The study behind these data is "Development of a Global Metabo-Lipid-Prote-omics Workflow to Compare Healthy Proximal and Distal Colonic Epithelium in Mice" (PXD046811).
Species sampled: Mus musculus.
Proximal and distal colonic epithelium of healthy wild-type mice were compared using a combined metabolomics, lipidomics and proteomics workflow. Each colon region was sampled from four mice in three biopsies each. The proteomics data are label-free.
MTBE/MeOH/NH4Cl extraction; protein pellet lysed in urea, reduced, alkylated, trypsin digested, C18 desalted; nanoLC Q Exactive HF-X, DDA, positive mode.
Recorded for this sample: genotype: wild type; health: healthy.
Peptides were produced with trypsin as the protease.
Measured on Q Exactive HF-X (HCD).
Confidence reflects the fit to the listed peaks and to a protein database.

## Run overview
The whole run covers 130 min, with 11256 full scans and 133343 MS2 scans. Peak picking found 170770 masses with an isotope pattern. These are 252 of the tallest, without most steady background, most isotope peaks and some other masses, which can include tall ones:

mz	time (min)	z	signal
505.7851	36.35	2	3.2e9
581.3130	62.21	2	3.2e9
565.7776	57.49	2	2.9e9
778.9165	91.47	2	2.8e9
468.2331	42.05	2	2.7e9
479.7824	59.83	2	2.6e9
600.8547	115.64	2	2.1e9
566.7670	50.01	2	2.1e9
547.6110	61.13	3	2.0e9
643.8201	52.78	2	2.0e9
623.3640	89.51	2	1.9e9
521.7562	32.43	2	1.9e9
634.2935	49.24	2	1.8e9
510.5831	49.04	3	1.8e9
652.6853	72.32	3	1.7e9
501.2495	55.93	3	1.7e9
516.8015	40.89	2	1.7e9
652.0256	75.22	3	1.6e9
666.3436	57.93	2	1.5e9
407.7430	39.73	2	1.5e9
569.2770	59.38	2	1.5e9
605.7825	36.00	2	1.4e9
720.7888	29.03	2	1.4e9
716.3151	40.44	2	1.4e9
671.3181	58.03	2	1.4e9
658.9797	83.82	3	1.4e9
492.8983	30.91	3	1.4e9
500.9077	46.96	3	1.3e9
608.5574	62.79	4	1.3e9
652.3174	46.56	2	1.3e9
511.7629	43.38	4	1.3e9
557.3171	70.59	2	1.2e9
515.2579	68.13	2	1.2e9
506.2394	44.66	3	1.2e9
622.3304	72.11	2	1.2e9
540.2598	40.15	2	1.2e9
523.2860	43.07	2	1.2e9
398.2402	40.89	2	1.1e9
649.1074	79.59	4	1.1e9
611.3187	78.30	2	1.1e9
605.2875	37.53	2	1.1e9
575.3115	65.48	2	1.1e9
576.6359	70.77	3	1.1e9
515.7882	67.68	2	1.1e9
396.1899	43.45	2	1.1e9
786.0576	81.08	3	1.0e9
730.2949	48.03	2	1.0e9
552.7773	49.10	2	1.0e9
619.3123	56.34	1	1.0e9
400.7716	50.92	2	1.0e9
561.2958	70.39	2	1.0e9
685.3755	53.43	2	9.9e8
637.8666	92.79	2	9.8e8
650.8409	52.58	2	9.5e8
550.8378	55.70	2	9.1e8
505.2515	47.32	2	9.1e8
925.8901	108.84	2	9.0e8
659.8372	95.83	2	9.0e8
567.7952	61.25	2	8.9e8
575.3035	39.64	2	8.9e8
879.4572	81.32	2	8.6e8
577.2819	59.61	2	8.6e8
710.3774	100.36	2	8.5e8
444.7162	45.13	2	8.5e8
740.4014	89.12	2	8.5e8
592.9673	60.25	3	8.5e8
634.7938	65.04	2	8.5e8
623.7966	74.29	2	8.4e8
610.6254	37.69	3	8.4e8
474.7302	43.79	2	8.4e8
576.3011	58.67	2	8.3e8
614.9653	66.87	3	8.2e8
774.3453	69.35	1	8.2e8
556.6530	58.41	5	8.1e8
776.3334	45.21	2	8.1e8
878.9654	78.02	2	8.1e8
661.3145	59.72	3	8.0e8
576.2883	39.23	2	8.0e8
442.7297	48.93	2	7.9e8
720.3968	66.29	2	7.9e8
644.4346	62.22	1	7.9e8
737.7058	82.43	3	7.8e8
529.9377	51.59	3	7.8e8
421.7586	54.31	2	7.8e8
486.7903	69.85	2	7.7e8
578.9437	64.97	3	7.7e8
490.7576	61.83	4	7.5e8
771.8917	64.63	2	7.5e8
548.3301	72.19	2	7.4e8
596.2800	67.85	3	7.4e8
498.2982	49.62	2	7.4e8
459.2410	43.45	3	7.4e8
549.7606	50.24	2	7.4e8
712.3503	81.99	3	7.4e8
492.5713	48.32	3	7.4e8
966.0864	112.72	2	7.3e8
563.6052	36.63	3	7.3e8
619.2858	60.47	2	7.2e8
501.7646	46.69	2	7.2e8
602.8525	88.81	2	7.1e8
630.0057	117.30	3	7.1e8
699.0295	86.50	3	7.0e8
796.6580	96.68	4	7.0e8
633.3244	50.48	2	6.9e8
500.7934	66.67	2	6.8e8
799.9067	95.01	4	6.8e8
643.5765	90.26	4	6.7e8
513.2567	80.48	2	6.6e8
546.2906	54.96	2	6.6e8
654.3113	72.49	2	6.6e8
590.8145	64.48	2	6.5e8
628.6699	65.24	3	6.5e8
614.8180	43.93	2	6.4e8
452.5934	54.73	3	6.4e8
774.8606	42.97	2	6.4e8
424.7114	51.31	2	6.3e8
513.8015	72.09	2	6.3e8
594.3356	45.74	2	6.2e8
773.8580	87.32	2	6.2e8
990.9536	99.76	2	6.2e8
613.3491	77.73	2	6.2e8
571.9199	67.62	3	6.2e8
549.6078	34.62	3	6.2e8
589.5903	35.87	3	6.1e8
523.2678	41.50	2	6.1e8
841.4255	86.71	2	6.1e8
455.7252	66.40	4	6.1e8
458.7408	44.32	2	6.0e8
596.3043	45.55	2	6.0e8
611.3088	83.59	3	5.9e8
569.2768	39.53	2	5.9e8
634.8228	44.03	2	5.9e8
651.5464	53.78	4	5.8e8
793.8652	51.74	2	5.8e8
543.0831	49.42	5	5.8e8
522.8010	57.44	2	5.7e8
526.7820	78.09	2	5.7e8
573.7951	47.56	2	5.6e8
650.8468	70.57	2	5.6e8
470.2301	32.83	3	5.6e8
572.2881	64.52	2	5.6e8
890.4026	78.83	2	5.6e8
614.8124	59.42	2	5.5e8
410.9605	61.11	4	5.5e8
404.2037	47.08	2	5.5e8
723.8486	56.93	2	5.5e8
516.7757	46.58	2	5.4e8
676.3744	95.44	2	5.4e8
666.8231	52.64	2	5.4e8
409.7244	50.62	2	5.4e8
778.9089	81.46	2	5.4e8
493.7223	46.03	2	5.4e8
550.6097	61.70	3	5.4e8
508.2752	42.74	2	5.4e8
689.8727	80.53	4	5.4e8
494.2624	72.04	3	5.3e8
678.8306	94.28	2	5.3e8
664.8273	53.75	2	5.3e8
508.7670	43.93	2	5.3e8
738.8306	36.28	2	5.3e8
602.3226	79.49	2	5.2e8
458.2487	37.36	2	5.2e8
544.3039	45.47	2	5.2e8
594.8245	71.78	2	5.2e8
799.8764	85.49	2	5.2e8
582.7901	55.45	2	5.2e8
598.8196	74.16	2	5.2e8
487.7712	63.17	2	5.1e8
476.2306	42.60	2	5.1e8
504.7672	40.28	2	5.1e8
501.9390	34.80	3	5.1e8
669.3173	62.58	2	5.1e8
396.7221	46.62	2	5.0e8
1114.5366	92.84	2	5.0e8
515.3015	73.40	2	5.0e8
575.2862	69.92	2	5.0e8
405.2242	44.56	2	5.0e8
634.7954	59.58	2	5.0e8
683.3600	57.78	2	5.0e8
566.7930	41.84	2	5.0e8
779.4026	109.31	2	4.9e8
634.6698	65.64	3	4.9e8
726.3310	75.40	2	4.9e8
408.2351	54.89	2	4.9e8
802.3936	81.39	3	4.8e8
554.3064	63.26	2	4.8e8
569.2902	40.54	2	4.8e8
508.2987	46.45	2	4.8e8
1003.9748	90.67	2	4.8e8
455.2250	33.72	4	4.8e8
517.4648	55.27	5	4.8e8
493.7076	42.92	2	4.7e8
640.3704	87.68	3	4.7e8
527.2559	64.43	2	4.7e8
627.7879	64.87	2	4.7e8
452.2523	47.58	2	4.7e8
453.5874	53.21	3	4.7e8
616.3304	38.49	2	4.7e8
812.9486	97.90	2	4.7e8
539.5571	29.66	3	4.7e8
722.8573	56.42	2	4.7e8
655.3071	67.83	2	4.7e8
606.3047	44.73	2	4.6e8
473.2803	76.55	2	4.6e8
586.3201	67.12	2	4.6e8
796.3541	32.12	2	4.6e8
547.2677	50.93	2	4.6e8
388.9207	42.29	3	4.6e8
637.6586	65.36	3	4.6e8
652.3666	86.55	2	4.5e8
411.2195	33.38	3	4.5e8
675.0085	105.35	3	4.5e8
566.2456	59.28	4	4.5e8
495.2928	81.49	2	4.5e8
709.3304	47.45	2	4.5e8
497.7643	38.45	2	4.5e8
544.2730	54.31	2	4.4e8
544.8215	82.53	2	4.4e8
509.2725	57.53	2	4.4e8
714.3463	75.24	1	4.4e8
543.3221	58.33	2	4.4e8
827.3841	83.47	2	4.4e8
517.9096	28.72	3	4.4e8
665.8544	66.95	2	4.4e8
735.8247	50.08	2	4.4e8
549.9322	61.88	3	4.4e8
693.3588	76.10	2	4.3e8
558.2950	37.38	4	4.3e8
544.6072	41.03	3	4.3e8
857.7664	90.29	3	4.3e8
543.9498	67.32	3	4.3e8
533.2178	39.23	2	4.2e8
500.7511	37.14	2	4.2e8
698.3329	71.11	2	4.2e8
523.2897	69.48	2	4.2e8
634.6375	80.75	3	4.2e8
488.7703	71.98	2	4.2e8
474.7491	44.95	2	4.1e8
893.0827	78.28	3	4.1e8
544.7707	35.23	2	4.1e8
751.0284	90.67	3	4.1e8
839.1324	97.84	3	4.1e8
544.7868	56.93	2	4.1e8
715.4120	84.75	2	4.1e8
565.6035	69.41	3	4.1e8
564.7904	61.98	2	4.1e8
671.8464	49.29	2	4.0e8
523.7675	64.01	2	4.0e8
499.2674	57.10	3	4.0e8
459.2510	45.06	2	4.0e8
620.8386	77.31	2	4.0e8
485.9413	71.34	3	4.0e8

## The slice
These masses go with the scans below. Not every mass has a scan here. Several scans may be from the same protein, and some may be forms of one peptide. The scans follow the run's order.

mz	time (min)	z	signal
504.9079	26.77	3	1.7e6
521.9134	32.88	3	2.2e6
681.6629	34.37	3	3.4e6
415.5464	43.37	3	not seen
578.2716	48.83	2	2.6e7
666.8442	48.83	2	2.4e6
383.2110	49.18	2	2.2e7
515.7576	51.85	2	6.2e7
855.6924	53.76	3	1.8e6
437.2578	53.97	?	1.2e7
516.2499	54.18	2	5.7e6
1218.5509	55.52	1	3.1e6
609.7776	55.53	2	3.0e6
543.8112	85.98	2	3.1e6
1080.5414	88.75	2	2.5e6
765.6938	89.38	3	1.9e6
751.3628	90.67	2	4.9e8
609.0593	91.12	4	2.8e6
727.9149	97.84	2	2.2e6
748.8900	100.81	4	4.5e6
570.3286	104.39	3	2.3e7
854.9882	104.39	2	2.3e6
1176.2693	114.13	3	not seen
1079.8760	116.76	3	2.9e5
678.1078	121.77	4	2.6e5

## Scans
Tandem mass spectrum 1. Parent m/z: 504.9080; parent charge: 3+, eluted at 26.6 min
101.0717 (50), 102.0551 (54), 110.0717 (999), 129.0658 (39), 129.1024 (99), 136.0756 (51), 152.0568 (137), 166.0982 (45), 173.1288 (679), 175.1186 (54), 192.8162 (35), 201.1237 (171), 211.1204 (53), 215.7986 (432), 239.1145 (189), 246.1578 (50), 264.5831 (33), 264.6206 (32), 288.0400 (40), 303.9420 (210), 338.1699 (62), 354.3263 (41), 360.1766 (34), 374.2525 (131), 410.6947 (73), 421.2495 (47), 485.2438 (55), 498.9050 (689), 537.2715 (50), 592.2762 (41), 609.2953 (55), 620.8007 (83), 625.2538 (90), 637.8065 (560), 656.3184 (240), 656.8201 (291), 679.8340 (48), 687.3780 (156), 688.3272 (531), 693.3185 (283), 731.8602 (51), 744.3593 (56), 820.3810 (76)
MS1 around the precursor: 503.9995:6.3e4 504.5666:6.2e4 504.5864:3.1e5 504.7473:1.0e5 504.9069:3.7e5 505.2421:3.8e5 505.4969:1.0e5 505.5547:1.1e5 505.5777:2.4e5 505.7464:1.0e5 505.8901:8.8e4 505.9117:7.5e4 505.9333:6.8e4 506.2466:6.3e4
Ranking:
1) HTGGSPRPPC(+57.02)QYR, probability 0.99
Protein: Angiogenin (Ang, P21570)
Ion assignments: 175.1186 is y1; 820.3810 is y6; 410.6947 is y6²⁺; 537.2715 is y8²⁺; 609.2953 is y10²⁺; 637.8065 is y11²⁺; 688.3272 is y12²⁺; 239.1145 is b2; 338.1699 is b7-H2O²⁺; 211.1204 is a2; 498.9050 is p-H2O³⁺; 101.0717 is Q immonium; 110.0717 is H immonium; 136.0756 is Y immonium

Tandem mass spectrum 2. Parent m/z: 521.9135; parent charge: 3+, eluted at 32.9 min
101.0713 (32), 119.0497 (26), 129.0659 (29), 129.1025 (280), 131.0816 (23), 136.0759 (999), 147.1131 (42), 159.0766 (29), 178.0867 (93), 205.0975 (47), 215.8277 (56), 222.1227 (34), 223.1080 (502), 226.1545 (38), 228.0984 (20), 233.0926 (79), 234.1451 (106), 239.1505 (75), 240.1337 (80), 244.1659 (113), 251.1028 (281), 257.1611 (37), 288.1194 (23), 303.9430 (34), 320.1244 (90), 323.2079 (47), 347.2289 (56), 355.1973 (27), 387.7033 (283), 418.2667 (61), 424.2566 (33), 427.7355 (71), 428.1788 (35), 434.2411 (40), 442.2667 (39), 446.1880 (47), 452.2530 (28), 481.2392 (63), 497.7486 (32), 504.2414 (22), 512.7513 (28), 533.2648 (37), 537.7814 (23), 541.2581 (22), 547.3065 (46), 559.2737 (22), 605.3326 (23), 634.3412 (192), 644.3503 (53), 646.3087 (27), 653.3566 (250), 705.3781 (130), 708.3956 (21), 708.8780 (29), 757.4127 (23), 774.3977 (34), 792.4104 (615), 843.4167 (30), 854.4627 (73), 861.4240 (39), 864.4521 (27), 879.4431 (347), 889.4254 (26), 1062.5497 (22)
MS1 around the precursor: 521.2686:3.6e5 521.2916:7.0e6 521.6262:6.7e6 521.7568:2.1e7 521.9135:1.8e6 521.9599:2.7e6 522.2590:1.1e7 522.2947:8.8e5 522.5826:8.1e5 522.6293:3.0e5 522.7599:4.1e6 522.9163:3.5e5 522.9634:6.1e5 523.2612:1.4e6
Ranking:
1) EDSGTISSSHSTLSR, probability 0.60
Protein: Ankyrin repeat and SAM domain-containing protein 4B (Anks4b, Q8K3X6), if the peptide is right
Ion assignments: 481.2392 is y9²⁺; 537.7814 is y10²⁺
Further peaks fit a co-eluting peptide: YSSASEAISK (2+, m/z 521.76): 147.1131 is y1; 234.1451 is y2; 251.1028 is b2; 347.2289 is y3; 418.2667 is y4; 547.3065 is y5; 634.3412 is y6; 705.3781 is y7; 792.4104 is y8; 879.4431 is y9

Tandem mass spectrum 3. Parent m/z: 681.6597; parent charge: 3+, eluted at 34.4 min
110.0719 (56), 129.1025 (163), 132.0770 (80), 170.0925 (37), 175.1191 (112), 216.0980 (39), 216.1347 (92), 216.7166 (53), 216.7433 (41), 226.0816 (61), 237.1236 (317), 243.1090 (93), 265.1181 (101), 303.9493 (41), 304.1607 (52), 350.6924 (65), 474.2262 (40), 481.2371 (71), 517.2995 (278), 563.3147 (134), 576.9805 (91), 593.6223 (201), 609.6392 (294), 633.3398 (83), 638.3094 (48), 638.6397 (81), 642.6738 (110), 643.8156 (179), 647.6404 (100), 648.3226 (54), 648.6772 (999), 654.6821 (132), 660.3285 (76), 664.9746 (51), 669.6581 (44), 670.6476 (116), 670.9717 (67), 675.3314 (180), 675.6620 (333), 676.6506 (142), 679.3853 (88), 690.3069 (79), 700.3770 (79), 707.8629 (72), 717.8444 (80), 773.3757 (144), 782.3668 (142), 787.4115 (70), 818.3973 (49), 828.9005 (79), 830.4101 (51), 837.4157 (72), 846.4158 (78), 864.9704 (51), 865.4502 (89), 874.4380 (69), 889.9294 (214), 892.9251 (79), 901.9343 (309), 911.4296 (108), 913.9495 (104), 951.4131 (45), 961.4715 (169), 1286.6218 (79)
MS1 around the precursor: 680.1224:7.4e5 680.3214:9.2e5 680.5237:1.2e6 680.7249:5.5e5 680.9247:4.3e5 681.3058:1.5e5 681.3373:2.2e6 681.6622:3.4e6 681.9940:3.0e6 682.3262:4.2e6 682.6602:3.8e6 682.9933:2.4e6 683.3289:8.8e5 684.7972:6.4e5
Ranking:
1) TYSKEDSGTISSSHSTLSR, probability 0.99
Protein: Ankyrin repeat and SAM domain-containing protein 4B (Anks4b, Q8K3X6)
Ion assignments: 175.1191 is y1; 563.3147 is y5; 700.3770 is y6; 350.6924 is y6²⁺; 787.4115 is y7; 874.4380 is y8; 961.4715 is y9; 481.2371 is y9²⁺; 660.3285 is y13²⁺; 717.8444 is y14²⁺; 782.3668 is y15²⁺; 846.4158 is y16²⁺; 889.9294 is y17²⁺; 593.6223 is y17³⁺; 265.1181 is b2; 837.4157 is y16-H2O²⁺; 951.4131 is b9-H2O; 237.1236 is a2; 675.6620 is p-H2O³⁺; 110.0719 is H immonium

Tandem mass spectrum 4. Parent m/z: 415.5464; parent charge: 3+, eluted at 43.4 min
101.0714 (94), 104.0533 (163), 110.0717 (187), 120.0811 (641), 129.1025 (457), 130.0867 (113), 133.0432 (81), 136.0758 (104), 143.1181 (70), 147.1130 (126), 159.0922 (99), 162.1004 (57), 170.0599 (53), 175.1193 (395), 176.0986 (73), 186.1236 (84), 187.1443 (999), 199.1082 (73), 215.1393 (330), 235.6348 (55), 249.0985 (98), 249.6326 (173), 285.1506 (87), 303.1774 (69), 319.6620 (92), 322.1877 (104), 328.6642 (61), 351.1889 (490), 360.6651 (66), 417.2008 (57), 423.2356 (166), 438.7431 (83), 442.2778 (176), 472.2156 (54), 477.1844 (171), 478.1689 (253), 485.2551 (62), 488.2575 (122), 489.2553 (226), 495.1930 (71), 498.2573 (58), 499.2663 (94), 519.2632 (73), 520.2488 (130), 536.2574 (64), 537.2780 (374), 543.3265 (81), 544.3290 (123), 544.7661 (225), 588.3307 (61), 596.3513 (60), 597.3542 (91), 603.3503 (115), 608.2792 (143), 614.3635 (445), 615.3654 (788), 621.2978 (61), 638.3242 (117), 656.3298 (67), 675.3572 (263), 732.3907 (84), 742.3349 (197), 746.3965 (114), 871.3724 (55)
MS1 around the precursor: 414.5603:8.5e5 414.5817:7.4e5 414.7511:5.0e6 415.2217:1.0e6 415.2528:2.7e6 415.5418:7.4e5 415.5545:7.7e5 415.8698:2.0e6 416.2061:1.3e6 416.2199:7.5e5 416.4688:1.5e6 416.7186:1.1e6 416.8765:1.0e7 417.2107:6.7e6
Ranking:
1) RGHFASVWQR selected as M+1, probability 0.90
Protein: Aspartyl/asparaginyl beta-hydroxylase (Asph, Q8BSY0)
Ion assignments: 175.1193 is y1; 303.1774 is y2; 489.2553 is y3; 588.3307 is y4; 675.3572 is y5; 746.3965 is y6; 351.1889 is b3; 176.0986 is b3²⁺; 498.2573 is b4; 249.6326 is b4²⁺; 285.1506 is b5²⁺; 656.3298 is b6; 328.6642 is b6²⁺; 319.6620 is b6-H2O²⁺; 101.0714 is Q immonium; 110.0717 is H immonium; 120.0811 is F immonium; 159.0922 is W immonium

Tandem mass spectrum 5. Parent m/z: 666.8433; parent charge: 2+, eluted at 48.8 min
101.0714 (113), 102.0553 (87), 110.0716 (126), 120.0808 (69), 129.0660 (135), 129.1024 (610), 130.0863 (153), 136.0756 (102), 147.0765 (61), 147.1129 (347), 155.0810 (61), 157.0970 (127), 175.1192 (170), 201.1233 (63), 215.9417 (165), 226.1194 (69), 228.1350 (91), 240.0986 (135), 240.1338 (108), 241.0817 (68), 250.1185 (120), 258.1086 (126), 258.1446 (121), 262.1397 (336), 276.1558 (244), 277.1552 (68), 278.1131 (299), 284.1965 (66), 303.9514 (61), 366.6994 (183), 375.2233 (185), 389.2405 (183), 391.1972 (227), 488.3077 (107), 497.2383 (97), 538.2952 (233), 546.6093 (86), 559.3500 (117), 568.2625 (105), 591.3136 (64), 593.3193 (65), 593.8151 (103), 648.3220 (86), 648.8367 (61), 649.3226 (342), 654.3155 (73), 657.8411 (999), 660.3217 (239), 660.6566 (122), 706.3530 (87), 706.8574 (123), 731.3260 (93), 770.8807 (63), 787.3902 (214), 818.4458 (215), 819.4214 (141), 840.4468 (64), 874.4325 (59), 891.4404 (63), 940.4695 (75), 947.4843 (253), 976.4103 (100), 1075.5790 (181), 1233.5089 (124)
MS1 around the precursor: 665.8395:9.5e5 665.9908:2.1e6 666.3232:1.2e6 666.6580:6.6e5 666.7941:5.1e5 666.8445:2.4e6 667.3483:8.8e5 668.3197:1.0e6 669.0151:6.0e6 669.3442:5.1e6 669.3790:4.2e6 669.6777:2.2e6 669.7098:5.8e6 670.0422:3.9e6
Ranking:
1) EQKEC(+57.02)VALLDK, probability 0.99
Protein: Ankyrin repeat and SAM domain-containing protein 4B (Anks4b, Q8K3X6)
Ion assignments: 147.1129 is y1; 262.1397 is y2; 375.2233 is y3; 488.3077 is y4; 559.3500 is y5; 818.4458 is y7; 947.4843 is y8; 1075.5790 is y9; 538.2952 is y9²⁺; 258.1086 is b2; 129.1024 is y1-H2O; 130.0863 is y1-NH3; 593.3193 is y10-H2O²⁺; 593.8151 is y10-NH3²⁺; 240.0986 is b2-H2O; 241.0817 is b2-NH3; 497.2383 is b4-H2O; 102.0553 is a1; 657.8411 is p-H2O²⁺; 284.1965 is internal VAL; 101.0714 is Q immonium

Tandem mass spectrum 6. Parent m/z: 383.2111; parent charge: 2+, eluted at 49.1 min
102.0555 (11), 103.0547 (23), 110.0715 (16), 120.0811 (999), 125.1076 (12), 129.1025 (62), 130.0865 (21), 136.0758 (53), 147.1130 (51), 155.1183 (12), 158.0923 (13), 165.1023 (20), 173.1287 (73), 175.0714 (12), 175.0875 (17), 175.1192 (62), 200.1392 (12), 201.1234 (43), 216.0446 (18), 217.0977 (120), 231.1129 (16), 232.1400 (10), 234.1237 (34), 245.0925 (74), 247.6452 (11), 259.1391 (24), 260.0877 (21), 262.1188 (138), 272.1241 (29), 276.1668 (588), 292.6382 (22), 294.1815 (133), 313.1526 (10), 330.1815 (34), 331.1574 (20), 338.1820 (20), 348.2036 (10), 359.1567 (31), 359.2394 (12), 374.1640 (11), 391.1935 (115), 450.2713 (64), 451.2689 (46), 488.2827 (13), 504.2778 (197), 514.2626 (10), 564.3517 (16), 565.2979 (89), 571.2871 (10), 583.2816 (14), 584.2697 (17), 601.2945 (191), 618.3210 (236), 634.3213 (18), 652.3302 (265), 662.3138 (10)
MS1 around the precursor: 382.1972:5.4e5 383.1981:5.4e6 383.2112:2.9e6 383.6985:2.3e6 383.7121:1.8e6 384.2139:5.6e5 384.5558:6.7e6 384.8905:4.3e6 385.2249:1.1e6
Ranking:
1) LSDGVFK, probability 0.99
Protein: Prolargin (Prelp, Q9JK53)
Ion assignments: 147.1130 is y1; 294.1815 is y2; 450.2713 is y4; 565.2979 is y5; 652.3302 is y6; 201.1234 is b2; 129.1025 is y1-H2O; 130.0865 is y1-NH3; 634.3213 is y6-H2O; 601.2945 is b6-H2O; 173.1287 is a2; 260.0877 is internal SDG; 272.1241 is internal DGV; 359.1567 is internal SDGV; 120.0811 is F immonium

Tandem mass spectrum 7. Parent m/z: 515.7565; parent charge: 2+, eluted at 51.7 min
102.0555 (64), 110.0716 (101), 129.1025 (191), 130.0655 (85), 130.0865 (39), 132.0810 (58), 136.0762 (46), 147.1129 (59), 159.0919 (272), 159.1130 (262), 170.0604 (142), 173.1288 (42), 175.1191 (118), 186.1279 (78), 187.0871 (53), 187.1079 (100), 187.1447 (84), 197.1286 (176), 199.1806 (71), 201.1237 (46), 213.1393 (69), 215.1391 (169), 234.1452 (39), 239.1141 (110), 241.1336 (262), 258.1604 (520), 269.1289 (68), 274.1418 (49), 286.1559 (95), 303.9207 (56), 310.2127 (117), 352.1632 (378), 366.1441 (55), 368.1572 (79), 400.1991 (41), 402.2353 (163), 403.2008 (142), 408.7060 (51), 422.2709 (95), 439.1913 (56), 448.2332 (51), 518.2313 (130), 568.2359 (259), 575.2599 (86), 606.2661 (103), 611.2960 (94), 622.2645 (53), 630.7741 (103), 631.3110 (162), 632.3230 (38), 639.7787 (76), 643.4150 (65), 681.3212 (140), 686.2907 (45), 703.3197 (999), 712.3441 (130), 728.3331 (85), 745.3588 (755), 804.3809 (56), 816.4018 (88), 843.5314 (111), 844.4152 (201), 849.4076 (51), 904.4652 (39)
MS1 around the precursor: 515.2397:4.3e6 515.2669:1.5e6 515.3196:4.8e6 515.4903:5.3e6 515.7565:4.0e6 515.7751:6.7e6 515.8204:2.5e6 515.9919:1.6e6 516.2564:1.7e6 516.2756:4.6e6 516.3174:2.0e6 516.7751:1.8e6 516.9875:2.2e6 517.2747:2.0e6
Ranking:
1) WVNLDNNR, probability 0.99
Protein: Prolargin (Prelp, Q9JK53)
Ion assignments: 175.1191 is y1; 403.2008 is y3; 518.2313 is y4; 631.3110 is y5; 745.3588 is y6; 844.4152 is y7; 286.1559 is b2; 400.1991 is b3; 728.3331 is y6-NH3; 258.1604 is a2; 159.0919 is W immonium
Further peaks fit a co-eluting peptide: THEAEIVEGENHTYC(+57.02)IR (4+, m/z 515.24): 239.1141 is b2; 368.1572 is b3; 439.1913 is b4; 448.2332 is y3; 568.2359 is b5; 611.2960 is y4; 681.3212 is b6; 712.3441 is y5; 849.4076 is y6

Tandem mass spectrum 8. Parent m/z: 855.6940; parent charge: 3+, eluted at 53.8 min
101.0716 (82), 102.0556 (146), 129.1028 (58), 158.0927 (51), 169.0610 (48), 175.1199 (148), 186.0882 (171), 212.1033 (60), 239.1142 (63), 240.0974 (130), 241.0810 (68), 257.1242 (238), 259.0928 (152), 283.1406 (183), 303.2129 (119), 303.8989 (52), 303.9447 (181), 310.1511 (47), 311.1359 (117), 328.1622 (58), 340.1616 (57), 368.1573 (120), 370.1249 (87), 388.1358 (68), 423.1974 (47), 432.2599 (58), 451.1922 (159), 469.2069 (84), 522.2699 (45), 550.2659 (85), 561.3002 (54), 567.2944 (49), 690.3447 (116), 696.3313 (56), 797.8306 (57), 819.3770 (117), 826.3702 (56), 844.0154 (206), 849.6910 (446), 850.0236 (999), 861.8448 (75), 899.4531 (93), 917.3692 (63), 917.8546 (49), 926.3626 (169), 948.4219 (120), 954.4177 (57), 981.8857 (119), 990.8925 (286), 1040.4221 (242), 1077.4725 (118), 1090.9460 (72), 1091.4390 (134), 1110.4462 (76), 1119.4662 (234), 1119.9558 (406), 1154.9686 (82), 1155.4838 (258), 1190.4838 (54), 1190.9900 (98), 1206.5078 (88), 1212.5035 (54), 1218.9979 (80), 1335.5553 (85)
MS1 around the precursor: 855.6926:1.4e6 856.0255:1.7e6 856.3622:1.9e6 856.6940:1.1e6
Ranking:
1) QGAAGTVEEEEEEEEEEEEEKR, probability 0.99
Protein: Ankyrin repeat and SAM domain-containing protein 4B (Anks4b, Q8K3X6)
Ion assignments: 175.1199 is y1; 303.2129 is y2; 432.2599 is y3; 561.3002 is y4; 690.3447 is y5; 819.3770 is y6; 948.4219 is y7; 1077.4725 is y8; 1206.5078 is y9; 1335.5553 is y10; 861.8448 is y13²⁺; 926.3626 is y14²⁺; 990.8925 is y15²⁺; 1040.4221 is y16²⁺; 1090.9460 is y17²⁺; 1119.4662 is y18²⁺; 1154.9686 is y19²⁺; 1190.4838 is y20²⁺; 1218.9979 is y21²⁺; 186.0882 is b2; 257.1242 is b3; 328.1622 is b4; 917.3692 is y14-H2O²⁺; 917.8546 is y14-NH3²⁺; 981.8857 is y15-H2O²⁺; 1110.4462 is y18-H2O²⁺; 169.0610 is b2-NH3; 239.1142 is b3-H2O; 240.0974 is b3-NH3; 310.1511 is b4-H2O; 311.1359 is b4-NH3; 368.1573 is b5-NH3; 469.2069 is b6-NH3; 567.2944 is b7-H2O; 696.3313 is b8-H2O; 826.3702 is b9-NH3; 954.4177 is b10-H2O; 1212.5035 is b12-H2O; 101.0716 is a1; 158.0927 is a2; 849.6910 is p-H2O³⁺; 850.0236 is p-NH3³⁺; 241.0810 is internal EE-H2O; 259.0928 is internal EE; 370.1249 is internal EEE-H2O; 388.1358 is internal EEE; 102.0556 is E immonium; 1091.4390 is y17²⁺ iso1; 1190.9900 is y20²⁺ iso1

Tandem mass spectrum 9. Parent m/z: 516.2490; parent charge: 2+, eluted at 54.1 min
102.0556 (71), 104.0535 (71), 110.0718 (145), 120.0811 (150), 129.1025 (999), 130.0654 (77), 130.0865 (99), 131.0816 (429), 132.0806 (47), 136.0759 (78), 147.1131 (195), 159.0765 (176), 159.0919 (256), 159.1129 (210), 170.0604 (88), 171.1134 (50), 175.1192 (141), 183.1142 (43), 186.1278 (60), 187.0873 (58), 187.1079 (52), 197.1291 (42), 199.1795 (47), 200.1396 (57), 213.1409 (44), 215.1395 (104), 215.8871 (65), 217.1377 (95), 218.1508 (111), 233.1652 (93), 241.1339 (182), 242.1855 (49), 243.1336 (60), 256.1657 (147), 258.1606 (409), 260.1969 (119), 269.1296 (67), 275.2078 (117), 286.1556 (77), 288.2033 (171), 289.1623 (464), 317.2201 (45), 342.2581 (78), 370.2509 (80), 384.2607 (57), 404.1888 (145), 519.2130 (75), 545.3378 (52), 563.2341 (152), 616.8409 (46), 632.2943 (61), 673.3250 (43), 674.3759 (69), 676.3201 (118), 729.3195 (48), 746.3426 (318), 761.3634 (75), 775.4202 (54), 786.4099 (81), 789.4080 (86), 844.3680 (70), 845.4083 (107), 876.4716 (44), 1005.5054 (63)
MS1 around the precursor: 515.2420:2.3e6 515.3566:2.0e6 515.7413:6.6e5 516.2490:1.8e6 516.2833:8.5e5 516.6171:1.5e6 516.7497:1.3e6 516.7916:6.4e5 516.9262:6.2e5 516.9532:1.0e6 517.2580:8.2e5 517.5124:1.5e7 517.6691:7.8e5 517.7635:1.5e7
Against scan 7, the neutral mass is about 0.99 Da heavier. Shared peaks include that scan's b2 and y1. Shifted by that mass: scan 7's y3 to 404.1888, y4 to 519.2130, y5 to 632.2943, y6 to 746.3426, y7 to 845.4083.
Ranking:
1) WVNLDN(+0.98)NR, probability 0.95
Protein: Prolargin (Prelp, Q9JK53)
Ion assignments: 175.1192 is y1; 289.1623 is y2; 404.1888 is y3; 519.2130 is y4; 632.2943 is y5; 746.3426 is y6; 845.4083 is y7; 286.1556 is b2; 729.3195 is y6-NH3; 258.1606 is a2; 159.0919 is W immonium

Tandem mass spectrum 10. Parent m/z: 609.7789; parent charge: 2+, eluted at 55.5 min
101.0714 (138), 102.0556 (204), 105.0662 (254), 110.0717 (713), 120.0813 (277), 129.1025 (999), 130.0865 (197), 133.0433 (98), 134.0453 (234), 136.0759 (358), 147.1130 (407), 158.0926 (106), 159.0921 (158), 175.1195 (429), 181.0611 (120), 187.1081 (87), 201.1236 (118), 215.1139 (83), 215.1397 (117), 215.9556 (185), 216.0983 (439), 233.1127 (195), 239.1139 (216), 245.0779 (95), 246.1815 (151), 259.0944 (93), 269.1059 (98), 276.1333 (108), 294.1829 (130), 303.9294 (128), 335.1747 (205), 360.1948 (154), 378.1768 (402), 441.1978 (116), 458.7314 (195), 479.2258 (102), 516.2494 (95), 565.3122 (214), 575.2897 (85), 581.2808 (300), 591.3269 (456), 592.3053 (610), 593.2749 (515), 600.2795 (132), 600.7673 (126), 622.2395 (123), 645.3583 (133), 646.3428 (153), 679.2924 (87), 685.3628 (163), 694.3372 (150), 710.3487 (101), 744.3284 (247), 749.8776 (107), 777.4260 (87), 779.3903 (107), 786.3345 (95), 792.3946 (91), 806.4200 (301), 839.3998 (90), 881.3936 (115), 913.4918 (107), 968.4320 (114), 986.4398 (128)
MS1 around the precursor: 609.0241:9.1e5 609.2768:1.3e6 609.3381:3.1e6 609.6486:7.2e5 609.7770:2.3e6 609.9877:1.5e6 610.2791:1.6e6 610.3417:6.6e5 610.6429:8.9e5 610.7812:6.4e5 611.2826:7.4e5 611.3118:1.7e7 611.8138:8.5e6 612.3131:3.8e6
Ranking:
1) GASGSGPTIEEVD, probability 0.90
Protein: Heat shock 70 kDa protein 1A (Hspa1a, Q61696) (or a close relative)
Ion assignments: 134.0453 is y1; 233.1127 is y2; 216.0983 is b3; 986.4398 is b11; 710.3487 is b9-H2O; 839.3998 is b10-H2O; 968.4320 is b11-H2O; 101.0714 is a2; 600.7673 is p-H2O²⁺; 102.0556 is E immonium

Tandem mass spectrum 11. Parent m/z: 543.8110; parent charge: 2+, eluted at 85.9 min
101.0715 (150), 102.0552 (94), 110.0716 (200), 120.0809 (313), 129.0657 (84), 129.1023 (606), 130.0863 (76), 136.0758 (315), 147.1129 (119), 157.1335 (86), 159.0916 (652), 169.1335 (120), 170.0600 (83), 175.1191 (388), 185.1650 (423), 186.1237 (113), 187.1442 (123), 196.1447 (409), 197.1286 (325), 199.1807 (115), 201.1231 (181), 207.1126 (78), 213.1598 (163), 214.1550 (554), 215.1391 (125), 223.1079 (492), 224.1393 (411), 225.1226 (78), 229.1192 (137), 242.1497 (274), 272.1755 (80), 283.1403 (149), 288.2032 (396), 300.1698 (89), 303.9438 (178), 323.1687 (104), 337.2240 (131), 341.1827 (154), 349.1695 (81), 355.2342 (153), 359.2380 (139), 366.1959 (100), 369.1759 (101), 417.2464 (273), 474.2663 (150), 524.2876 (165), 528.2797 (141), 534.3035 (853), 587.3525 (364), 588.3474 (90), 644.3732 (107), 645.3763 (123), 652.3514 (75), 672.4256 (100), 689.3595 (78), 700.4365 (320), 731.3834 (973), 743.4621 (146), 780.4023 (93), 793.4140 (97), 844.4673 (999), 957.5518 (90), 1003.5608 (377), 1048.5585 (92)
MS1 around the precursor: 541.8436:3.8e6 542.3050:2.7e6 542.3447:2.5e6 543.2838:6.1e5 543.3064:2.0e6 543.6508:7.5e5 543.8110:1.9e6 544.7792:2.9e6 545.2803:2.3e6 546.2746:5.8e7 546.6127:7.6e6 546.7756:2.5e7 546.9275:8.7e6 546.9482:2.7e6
Ranking:
1) EGSIILDAIR, probability 0.90
Protein: ER degradation-enhancing alpha-mannosidase-like protein 3 (Edem3, Q2HXL6)
Ion assignments: 175.1191 is y1; 288.2032 is y2; 359.2380 is y3; 474.2663 is y4; 587.3525 is y5; 700.4365 is y6; 369.1759 is b4-H2O; 102.0552 is a1
Further peaks fit a co-eluting peptide: QLLWQELR (2+, m/z 543.31): 242.1497 is b2; 355.2342 is b3; 417.2464 is y3; 731.3834 is y5; 844.4673 is y6; 957.5518 is y7

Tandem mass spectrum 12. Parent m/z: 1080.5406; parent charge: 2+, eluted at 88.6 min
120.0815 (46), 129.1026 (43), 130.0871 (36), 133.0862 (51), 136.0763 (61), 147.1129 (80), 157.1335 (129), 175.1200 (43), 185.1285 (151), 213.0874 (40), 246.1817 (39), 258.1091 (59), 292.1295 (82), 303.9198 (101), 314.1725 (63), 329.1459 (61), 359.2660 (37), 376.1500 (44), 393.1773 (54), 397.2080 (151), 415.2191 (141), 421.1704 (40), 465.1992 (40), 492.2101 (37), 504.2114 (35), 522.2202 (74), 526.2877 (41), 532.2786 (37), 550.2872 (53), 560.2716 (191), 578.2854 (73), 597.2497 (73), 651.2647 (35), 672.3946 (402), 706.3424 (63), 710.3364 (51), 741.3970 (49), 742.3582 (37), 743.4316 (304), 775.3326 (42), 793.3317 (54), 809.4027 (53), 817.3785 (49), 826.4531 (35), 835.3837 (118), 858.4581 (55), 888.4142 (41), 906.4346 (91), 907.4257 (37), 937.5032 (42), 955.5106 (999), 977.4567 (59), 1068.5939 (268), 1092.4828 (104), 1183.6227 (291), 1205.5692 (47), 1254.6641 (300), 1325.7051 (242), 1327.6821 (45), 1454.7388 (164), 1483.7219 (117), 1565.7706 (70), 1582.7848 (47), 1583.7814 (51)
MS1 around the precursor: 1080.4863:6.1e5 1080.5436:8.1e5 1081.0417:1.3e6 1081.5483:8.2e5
Ranking:
1) AIETYQEAADLPDAPTDLVK, probability 0.99
Protein: Aspartyl/asparaginyl beta-hydroxylase (Asph, Q8BSY0)
Ion assignments: 147.1129 is y1; 246.1817 is y2; 359.2660 is y3; 672.3946 is y6; 743.4316 is y7; 858.4581 is y8; 955.5106 is y9; 1068.5939 is y10; 1183.6227 is y11; 1254.6641 is y12; 1325.7051 is y13; 1454.7388 is y14; 1582.7848 is y15; 185.1285 is b2; 314.1725 is b3; 415.2191 is b4; 578.2854 is b5; 706.3424 is b6; 835.3837 is b7; 977.4567 is b9; 1092.4828 is b10; 1205.5692 is b11; 129.1026 is y1-H2O; 130.0871 is y1-NH3; 937.5032 is y9-H2O; 526.2877 is y10-NH3²⁺; 1565.7706 is y15-NH3; 397.2080 is b4-H2O; 560.2716 is b5-H2O; 817.3785 is b7-H2O; 888.4142 is b8-H2O; 157.1335 is a2; 550.2872 is a5; 213.0874 is internal PD; 258.1091 is internal QE; 292.1295 is internal YQ; 329.1459 is internal QEA; 393.1773 is internal TYQ; 421.1704 is internal YQE; 492.2101 is internal YQEA; 522.2202 is internal ETYQ; 597.2497 is internal PDAPTD; 136.0763 is Y immonium; 1583.7814 is y15 iso1

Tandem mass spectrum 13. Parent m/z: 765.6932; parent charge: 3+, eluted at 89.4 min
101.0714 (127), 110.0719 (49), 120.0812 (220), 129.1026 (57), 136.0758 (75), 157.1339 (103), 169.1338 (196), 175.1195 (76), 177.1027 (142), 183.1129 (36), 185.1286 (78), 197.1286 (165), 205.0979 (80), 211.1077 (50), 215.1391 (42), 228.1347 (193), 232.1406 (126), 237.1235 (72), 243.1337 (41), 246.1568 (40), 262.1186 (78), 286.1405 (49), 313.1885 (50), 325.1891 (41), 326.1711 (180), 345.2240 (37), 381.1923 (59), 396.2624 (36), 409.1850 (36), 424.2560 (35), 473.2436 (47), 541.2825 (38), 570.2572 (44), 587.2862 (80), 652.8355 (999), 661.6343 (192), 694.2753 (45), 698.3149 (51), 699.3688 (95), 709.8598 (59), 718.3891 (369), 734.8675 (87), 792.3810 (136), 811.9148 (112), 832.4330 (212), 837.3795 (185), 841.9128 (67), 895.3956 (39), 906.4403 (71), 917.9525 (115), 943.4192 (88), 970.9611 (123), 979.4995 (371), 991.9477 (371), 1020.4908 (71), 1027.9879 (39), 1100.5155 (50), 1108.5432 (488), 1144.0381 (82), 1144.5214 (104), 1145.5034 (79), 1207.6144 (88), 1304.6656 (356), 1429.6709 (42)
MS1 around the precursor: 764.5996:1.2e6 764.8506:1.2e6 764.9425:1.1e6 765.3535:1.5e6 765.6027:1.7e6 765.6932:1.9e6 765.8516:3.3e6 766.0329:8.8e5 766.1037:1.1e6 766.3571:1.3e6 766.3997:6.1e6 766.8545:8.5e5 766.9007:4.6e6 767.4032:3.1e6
Ranking:
1) ALQPPDPTRDYFSLMNC(+57.02)NR, probability 0.90
Protein: Iron-sulfur cluster co-chaperone protein HscB (Hscb, Q8K3A0)
Ion assignments: 175.1195 is y1; 694.2753 is y5; 837.3795 is y13²⁺; 943.4192 is y15²⁺; 991.9477 is y16²⁺; 661.6343 is y16³⁺; 185.1286 is b2; 313.1885 is b3; 157.1339 is a2; 101.0714 is Q immonium; 120.0812 is F immonium; 136.0758 is Y immonium
Further peaks fit a co-eluting peptide: INPVEFNPEFVAR (2+, m/z 766.40): 228.1347 is b2; 246.1568 is y2; 325.1891 is b3; 345.2240 is y3; 424.2560 is b4; 718.3891 is y6; 832.4330 is y7; 979.4995 is y8; 1108.5432 is y9; 1207.6144 is y10; 1304.6656 is y11

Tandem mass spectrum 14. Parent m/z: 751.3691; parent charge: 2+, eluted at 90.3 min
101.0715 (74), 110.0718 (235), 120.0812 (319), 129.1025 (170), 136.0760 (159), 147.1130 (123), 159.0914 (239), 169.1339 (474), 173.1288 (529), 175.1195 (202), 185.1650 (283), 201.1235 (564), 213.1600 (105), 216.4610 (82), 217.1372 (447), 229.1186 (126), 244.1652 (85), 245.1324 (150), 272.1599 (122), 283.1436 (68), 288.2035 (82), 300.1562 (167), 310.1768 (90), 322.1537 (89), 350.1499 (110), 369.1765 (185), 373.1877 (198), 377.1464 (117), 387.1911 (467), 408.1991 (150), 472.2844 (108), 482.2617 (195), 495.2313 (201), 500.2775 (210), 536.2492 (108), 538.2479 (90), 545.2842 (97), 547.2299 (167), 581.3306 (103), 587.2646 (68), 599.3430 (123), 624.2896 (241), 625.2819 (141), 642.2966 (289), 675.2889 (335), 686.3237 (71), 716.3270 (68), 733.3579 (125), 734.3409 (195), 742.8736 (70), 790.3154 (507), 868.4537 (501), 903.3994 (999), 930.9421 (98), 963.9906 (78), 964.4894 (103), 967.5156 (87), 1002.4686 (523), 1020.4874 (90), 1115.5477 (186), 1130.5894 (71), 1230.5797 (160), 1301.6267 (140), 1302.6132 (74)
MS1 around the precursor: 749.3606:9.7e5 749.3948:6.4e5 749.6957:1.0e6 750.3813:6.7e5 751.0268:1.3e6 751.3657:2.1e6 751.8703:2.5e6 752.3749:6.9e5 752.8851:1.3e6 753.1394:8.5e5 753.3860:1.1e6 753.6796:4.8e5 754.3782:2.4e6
Ranking:
1) SLADLVLDQC(+57.02)PDR, probability 0.99
Protein: NACHT, LRR and PYD domains-containing protein 6 (Nlrp6, Q91WS2)
Ion assignments: 175.1195 is y1; 547.2299 is y4; 675.2889 is y5; 790.3154 is y6; 903.3994 is y7; 1002.4686 is y8; 1230.5797 is y10; 1301.6267 is y11; 201.1235 is b2; 272.1599 is b3; 387.1911 is b4; 500.2775 is b5; 599.3430 is b6; 1115.5477 is b10; 369.1765 is b4-H2O; 482.2617 is b5-H2O; 581.3306 is b6-H2O; 173.1288 is a2; 244.1652 is a3; 185.1650 is internal LV-CO; 213.1600 is internal LV; 229.1186 is internal DL; 300.1562 is internal LAD; 101.0715 is Q immonium

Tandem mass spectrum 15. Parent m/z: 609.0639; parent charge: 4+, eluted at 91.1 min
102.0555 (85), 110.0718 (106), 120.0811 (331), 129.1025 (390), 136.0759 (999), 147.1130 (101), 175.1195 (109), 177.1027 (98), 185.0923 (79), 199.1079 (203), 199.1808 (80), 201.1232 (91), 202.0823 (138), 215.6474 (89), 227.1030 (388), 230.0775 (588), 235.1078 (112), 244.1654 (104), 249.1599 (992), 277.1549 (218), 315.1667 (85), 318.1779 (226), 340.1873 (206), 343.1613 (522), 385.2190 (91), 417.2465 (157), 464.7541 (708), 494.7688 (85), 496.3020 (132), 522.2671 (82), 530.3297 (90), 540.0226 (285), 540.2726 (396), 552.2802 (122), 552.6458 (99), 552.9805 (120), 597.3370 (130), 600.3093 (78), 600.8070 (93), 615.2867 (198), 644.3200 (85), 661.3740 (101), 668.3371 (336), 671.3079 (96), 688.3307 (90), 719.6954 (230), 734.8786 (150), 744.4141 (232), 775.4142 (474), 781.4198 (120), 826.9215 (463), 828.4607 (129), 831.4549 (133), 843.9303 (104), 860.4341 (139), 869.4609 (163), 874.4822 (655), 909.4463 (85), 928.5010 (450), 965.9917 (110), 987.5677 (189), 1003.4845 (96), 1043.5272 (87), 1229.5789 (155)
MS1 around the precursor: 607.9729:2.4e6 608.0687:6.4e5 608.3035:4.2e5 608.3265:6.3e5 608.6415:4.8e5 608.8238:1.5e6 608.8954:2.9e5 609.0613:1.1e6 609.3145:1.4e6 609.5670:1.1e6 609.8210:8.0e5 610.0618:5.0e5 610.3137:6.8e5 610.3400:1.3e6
Ranking:
1) YLPELMAEKDSLDPSFTHALR, probability 0.90
Protein: KH domain-containing, RNA-binding, signal transduction-associated protein 3 (Khdrbs3, Q9R226)
Ion assignments: 175.1195 is y1; 496.3020 is y4; 744.4141 is y6; 831.4549 is y7; 928.5010 is y8; 464.7541 is y8²⁺; 1043.5272 is y9; 522.2671 is y9²⁺; 843.9303 is y15²⁺; 909.4463 is y16²⁺; 965.9917 is y17²⁺; 644.3200 is y17³⁺; 719.6954 is y19³⁺; 540.0226 is y19⁴⁺; 277.1549 is b2; 734.8786 is y13-H2O²⁺; 249.1599 is a2; 340.1873 is internal LPE; 671.3079 is internal PELMAE; 102.0555 is E immonium; 110.0718 is H immonium; 120.0811 is F immonium; 136.0759 is Y immonium; 540.2726 is y19⁴⁺ iso1
Further peaks fit a co-eluting peptide: NDIVNMLVGNK (2+, m/z 608.82): 147.1130 is y1; 230.0775 is b2; 318.1779 is y3; 343.1613 is b3; 417.2465 is y4; 530.3297 is y5; 661.3740 is y6; 775.4142 is y7; 874.4822 is y8; 987.5677 is y9

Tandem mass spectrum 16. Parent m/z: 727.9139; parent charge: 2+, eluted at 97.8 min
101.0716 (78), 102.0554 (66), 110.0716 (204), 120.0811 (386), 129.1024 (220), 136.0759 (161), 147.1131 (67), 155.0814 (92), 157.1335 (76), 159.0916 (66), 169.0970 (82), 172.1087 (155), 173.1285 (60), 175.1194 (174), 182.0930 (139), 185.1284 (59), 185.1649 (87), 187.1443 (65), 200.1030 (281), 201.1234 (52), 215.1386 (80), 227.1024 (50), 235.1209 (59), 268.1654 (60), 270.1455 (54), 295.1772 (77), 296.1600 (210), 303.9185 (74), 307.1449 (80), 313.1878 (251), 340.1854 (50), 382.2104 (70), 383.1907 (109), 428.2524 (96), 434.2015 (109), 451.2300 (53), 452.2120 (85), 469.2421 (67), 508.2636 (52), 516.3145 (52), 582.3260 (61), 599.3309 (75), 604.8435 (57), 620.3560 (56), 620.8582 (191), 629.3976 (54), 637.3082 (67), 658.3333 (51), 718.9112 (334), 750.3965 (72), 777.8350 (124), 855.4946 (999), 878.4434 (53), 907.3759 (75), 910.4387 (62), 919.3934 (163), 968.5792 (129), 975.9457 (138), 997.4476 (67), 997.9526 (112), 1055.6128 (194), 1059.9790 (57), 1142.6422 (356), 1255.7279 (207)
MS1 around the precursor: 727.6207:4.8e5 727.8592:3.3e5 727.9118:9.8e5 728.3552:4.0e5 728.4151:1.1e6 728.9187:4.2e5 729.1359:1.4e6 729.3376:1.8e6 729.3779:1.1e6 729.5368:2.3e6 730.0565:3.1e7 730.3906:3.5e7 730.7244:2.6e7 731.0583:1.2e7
Ranking:
1) QALSSLPEIVLER, probability 0.99
Protein: NACHT, LRR and PYD domains-containing protein 6 (Nlrp6, Q91WS2)
Ion assignments: 175.1194 is y1; 516.3145 is y4; 629.3976 is y5; 855.4946 is y7; 428.2524 is y7²⁺; 968.5792 is y8; 1055.6128 is y9; 1142.6422 is y10; 1255.7279 is y11; 200.1030 is b2; 313.1878 is b3; 182.0930 is b2-H2O; 295.1772 is b3-H2O; 296.1600 is b3-NH3; 382.2104 is b4-H2O; 383.1907 is b4-NH3; 469.2421 is b5-H2O; 582.3260 is b6-H2O; 101.0716 is a1; 172.1087 is a2; 718.9112 is p-H2O²⁺; 157.1335 is internal AL-CO; 173.1285 is internal LS-CO; 185.1284 is internal AL; 201.1234 is internal LS; 227.1024 is internal PE; 340.1854 is internal LPE; 102.0554 is E immonium

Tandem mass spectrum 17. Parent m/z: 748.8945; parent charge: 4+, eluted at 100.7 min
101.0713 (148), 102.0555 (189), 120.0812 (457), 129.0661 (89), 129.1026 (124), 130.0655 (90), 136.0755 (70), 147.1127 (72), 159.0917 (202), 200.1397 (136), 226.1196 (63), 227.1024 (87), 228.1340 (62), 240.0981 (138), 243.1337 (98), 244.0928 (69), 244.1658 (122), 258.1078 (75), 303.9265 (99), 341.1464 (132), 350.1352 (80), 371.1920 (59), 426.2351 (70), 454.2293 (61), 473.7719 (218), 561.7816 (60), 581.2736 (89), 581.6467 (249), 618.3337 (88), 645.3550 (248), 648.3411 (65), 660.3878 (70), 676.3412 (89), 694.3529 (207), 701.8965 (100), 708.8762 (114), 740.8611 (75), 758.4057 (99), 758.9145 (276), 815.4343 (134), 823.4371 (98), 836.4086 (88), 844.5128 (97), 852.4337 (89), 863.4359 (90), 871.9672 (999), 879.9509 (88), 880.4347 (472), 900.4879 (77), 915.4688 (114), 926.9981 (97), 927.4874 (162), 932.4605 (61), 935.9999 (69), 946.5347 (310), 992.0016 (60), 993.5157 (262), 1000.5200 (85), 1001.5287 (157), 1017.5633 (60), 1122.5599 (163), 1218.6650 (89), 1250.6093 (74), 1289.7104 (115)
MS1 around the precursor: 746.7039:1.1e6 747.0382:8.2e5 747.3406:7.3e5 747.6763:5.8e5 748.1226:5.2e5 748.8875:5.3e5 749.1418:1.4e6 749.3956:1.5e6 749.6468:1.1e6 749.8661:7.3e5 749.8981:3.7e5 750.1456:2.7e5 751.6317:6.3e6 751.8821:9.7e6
Ranking:
1) NIDHTLWLEQPENIATC(+57.02)IALRPYPK, probability 0.90
Protein: Putative peptidyl-tRNA hydrolase PTRHD1 (Ptrhd1, D3Z4S3)
Ion assignments: 147.1127 is y1; 244.1658 is y2; 660.3878 is y5; 844.5128 is y7; 1218.6650 is y10; 1289.7104 is y11; 645.3550 is y11²⁺; 701.8965 is y12²⁺; 758.9145 is y13²⁺; 823.4371 is y14²⁺; 871.9672 is y15²⁺; 581.6467 is y15³⁺; 935.9999 is y16²⁺; 1000.5200 is y17²⁺; 228.1340 is b2; 581.2736 is b5; 694.3529 is b6; 880.4347 is b7; 993.5157 is b8; 1122.5599 is b9; 561.7816 is b9²⁺; 1250.6093 is b10; 852.4337 is b14²⁺; 129.1026 is y1-H2O; 926.9981 is y16-H2O²⁺; 927.4874 is y16-NH3²⁺; 992.0016 is y17-NH3²⁺; 676.3412 is b6-H2O; 200.1397 is a2; 226.1196 is internal QP; 227.1024 is internal PE; 240.0981 is internal EQ-H2O; 243.1337 is internal LE; 244.0928 is internal EN; 258.1078 is internal EQ; 341.1464 is internal PEN; 371.1920 is internal LEQ; 454.2293 is internal PENI; 101.0713 is Q immonium; 102.0555 is E immonium; 136.0755 is Y immonium; 159.0917 is W immonium

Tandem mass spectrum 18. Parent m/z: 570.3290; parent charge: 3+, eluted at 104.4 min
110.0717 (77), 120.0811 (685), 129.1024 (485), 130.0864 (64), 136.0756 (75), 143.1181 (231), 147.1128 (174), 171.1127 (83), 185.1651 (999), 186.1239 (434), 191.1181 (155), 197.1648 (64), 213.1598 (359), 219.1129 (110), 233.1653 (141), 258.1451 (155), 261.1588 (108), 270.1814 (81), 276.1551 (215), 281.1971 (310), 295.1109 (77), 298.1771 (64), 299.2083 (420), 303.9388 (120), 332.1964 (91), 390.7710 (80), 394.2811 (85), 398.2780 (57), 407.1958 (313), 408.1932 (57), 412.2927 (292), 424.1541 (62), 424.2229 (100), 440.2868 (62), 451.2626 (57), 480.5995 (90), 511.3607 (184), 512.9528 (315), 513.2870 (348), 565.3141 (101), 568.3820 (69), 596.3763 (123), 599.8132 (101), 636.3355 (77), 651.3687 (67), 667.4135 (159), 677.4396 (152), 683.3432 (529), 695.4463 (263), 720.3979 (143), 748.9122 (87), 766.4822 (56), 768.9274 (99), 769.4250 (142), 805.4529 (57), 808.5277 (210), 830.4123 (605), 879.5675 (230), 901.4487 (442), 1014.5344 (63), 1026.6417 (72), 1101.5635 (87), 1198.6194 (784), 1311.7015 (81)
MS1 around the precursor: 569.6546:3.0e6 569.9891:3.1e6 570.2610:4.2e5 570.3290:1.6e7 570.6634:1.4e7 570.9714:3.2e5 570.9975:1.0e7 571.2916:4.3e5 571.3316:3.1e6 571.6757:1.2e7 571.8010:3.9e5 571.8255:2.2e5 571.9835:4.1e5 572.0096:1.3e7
Ranking:
1) VLGKLPSLAFLYMEK, probability 0.99
Protein: Prolargin (Prelp, Q9JK53)
Ion assignments: 147.1128 is y1; 276.1551 is y2; 407.1958 is y3; 683.3432 is y5; 830.4123 is y6; 901.4487 is y7; 1014.5344 is y8; 1101.5635 is y9; 1198.6194 is y10; 599.8132 is y10²⁺; 1311.7015 is y11; 720.3979 is y12²⁺; 748.9122 is y13²⁺; 805.4529 is y14²⁺; 213.1598 is b2; 270.1814 is b3; 398.2780 is b4; 511.3607 is b5; 695.4463 is b7; 808.5277 is b8; 879.5675 is b9; 440.2868 is b9²⁺; 1026.6417 is b10; 129.1024 is y1-H2O; 130.0864 is y1-NH3; 258.1451 is y2-H2O; 677.4396 is b7-H2O; 185.1651 is a2; 143.1181 is internal LG-CO; 171.1127 is internal LG; 186.1239 is internal GK; 191.1181 is internal AF-CO; 219.1129 is internal AF; 233.1653 is internal FL-CO; 261.1588 is internal FL; 295.1109 is internal YM; 298.1771 is internal LPS; 299.2083 is internal LGK; 332.1964 is internal LAF; 408.1932 is internal LYM; 412.2927 is internal LGKL; 424.1541 is internal YME; 424.2229 is internal FLY; 120.0811 is F immonium; 136.0756 is Y immonium

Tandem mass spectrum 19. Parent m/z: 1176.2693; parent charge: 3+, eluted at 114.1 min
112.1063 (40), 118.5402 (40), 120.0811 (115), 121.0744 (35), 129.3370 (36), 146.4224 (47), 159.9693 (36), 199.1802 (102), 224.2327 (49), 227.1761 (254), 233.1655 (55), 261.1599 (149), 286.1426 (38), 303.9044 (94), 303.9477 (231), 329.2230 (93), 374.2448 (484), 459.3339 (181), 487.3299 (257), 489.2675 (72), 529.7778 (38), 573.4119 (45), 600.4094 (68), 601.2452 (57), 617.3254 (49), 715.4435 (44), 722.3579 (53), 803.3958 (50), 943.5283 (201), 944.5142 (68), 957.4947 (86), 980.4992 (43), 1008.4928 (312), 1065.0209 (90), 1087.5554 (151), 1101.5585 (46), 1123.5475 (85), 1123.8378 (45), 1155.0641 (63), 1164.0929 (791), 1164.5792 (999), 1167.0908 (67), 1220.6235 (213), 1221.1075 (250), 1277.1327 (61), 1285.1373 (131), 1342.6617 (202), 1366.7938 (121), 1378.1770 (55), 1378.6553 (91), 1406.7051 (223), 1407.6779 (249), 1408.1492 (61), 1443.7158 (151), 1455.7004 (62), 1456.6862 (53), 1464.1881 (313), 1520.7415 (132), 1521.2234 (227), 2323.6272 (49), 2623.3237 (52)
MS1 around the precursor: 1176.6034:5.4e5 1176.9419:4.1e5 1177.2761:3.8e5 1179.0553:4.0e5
Ranking:
1) LLFILDGADELPTLPSSEATPC(+57.02)KDPLEATSGLR, probability 0.90
Protein: NACHT, LRR and PYD domains-containing protein 6 (Nlrp6, Q91WS2)
Ion assignments: 943.5283 is y9; 529.7778 is y10²⁺; 1443.7158 is y13; 722.3579 is y13²⁺; 1008.4928 is y19²⁺; 1065.0209 is y20²⁺; 1164.0929 is y22²⁺; 1220.6235 is y23²⁺; 1285.1373 is y24²⁺; 1342.6617 is y25²⁺; 1378.1770 is y26²⁺; 1406.7051 is y27²⁺; 1464.1881 is y28²⁺; 1520.7415 is y29²⁺; 227.1761 is b2; 374.2448 is b3; 487.3299 is b4; 600.4094 is b5; 715.4435 is b6; 1087.5554 is b10; 1155.0641 is y22-H2O²⁺; 1455.7004 is y28-NH3²⁺; 199.1802 is a2; 459.3339 is a4; 233.1655 is internal LF-CO; 261.1599 is internal LF; 489.2675 is internal FILD; 120.0811 is F immonium

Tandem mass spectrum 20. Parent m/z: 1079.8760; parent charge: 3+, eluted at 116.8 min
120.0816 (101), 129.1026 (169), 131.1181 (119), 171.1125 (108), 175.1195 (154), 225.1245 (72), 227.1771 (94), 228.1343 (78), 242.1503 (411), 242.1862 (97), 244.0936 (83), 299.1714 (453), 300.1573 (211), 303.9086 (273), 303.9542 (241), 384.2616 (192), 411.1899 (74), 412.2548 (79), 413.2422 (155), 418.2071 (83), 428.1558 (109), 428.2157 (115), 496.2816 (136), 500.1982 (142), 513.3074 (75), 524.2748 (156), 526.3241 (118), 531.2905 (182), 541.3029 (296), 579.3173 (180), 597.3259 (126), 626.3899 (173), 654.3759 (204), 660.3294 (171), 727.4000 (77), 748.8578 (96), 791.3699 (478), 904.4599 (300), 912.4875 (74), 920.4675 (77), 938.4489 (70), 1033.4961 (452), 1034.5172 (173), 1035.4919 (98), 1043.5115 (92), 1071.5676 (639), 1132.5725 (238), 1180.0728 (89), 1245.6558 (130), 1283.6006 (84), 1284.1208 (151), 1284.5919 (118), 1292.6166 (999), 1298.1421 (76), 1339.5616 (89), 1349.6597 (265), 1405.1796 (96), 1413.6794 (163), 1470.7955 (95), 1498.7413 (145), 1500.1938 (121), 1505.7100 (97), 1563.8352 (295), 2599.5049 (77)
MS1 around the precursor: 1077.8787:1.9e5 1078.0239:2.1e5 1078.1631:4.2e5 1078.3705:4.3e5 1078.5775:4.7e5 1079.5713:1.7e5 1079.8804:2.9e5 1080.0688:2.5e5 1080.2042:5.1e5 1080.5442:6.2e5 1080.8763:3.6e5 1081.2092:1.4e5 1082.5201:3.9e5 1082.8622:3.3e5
Ranking:
1) LQGIEIPEGTDYKADSQFLVEIMEINER, probability 0.99
Protein: Iron-sulfur cluster co-chaperone protein HscB (Hscb, Q8K3A0)
Ion assignments: 175.1195 is y1; 418.2071 is y3; 531.2905 is y4; 660.3294 is y5; 791.3699 is y6; 904.4599 is y7; 1033.4961 is y8; 1132.5725 is y9; 1245.6558 is y10; 1292.6166 is y22²⁺; 1413.6794 is y24²⁺; 1498.7413 is y26²⁺; 242.1503 is b2; 299.1714 is b3; 412.2548 is b4; 541.3029 is b5; 654.3759 is b6; 1034.5172 is y17-NH3²⁺; 1283.6006 is y22-H2O²⁺; 1284.1208 is y22-NH3²⁺; 1405.1796 is y24-NH3²⁺; 225.1245 is b2-NH3; 524.2748 is b5-NH3; 920.4675 is b9-NH3; 384.2616 is a4; 513.3074 is a5; 626.3899 is a6; 171.1125 is internal GI; 228.1343 is internal IN; 244.0936 is internal NE; 300.1573 is internal GIE; 413.2422 is internal GIEI; 428.2157 is internal QGIE; 500.1982 is internal PEGTD; 120.0816 is F immonium

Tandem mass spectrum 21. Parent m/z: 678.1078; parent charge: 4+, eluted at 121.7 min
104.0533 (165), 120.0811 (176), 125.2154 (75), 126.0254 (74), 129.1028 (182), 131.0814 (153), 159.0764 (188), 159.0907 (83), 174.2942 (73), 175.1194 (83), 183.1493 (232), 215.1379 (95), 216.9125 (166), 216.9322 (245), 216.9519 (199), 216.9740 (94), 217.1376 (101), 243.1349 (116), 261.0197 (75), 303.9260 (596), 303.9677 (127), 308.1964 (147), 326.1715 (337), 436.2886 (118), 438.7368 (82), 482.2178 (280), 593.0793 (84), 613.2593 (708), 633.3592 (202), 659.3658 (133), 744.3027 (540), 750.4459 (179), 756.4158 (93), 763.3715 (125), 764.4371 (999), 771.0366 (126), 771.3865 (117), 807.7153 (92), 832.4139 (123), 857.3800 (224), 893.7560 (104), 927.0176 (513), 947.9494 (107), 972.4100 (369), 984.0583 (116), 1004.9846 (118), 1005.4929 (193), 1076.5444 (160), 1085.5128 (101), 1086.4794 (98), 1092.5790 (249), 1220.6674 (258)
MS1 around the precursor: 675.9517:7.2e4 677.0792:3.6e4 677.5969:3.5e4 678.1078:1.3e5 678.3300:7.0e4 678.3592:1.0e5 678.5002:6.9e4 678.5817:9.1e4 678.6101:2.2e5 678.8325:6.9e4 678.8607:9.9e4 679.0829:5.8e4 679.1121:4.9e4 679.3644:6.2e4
Ranking:
1) YLRLDGNFLKPPIPLDLMMC(+57.02)FR, probability 0.99
Protein: Prolargin (Prelp, Q9JK53)
Ion assignments: 175.1194 is y1; 482.2178 is y3; 613.2593 is y4; 744.3027 is y5; 857.3800 is y6; 972.4100 is y7; 1085.5128 is y8; 1092.5790 is b9; 1220.6674 is b10; 659.3658 is b11²⁺; 764.4371 is b13²⁺; 927.0176 is b16²⁺; 308.1964 is internal PPI; 326.1715 is internal PLD; 436.2886 is internal LKPP; 633.3592 is internal PPIPLD; 104.0533 is M immonium; 120.0811 is F immonium

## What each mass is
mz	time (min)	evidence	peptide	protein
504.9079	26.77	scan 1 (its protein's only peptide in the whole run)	HTGGSPRPPC(+57.02)QYR	Ang (rests on one peptide)
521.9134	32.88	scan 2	EDSGTISSSHSTLSR (uncertain)	Anks4b, if the peptide is right
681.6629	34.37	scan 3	TYSKEDSGTISSSHSTLSR	Anks4b
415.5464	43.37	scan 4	RGHFASVWQR selected as M+1	Asph
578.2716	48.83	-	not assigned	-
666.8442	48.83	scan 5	EQKEC(+57.02)VALLDK	Anks4b
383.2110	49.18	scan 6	LSDGVFK	Prelp
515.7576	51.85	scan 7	WVNLDNNR	Prelp
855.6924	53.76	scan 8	QGAAGTVEEEEEEEEEEEEEKR	Anks4b
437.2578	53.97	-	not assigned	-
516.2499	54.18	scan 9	WVNLDN(+0.98)NR	Prelp
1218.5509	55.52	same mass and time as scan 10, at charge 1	GASGSGPTIEEVD	Hspa1a (or a close relative)
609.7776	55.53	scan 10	GASGSGPTIEEVD	Hspa1a (or a close relative)
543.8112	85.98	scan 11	EGSIILDAIR	Edem3
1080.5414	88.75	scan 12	AIETYQEAADLPDAPTDLVK	Asph
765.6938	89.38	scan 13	ALQPPDPTRDYFSLMNC(+57.02)NR	Hscb
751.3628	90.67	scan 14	SLADLVLDQC(+57.02)PDR	Nlrp6
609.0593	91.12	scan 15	YLPELMAEKDSLDPSFTHALR	Khdrbs3
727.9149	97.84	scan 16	QALSSLPEIVLER	Nlrp6
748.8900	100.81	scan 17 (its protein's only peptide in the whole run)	NIDHTLWLEQPENIATC(+57.02)IALRPYPK	Ptrhd1 (rests on one peptide)
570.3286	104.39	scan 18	VLGKLPSLAFLYMEK	Prelp
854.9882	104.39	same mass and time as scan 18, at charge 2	VLGKLPSLAFLYMEK	Prelp
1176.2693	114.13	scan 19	LLFILDGADELPTLPSSEATPC(+57.02)KDPLEATSGLR	Nlrp6
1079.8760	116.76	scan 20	LQGIEIPEGTDYKADSQFLVEIMEINER	Hscb
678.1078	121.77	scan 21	YLRLDGNFLKPPIPLDLMMC(+57.02)FR	Prelp

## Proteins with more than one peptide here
- Scans 3, 5 and 8: 3 peptides of Ankyrin repeat and SAM domain-containing protein 4B (Anks4b, Q8K3X6). These scans cover residues 109-119, 164-182 and 305-326 of its 423 residues. Scan 2 may belong here too.
- Scans 4 and 12: 2 peptides of Aspartyl/asparaginyl beta-hydroxylase (Asph, Q8BSY0). These scans cover residues 384-403 and 536-545 of its 741 residues.
- Scans 6, 7, 9, 18 and 21: 4 peptides of Prolargin (Prelp, Q9JK53). These scans cover residues 126-133, 141-155, 203-209 and 350-371 of its 378 residues.
- Scans 13 and 20: 2 peptides of Iron-sulfur cluster co-chaperone protein HscB (Hscb, Q8K3A0). These scans cover residues 62-80 and 143-170 of its 234 residues.
- Scans 14, 16 and 19: 3 peptides of NACHT, LRR and PYD domains-containing protein 6 (Nlrp6, Q91WS2). These scans cover residues 246-258, 272-304 and 633-645 of its 869 residues.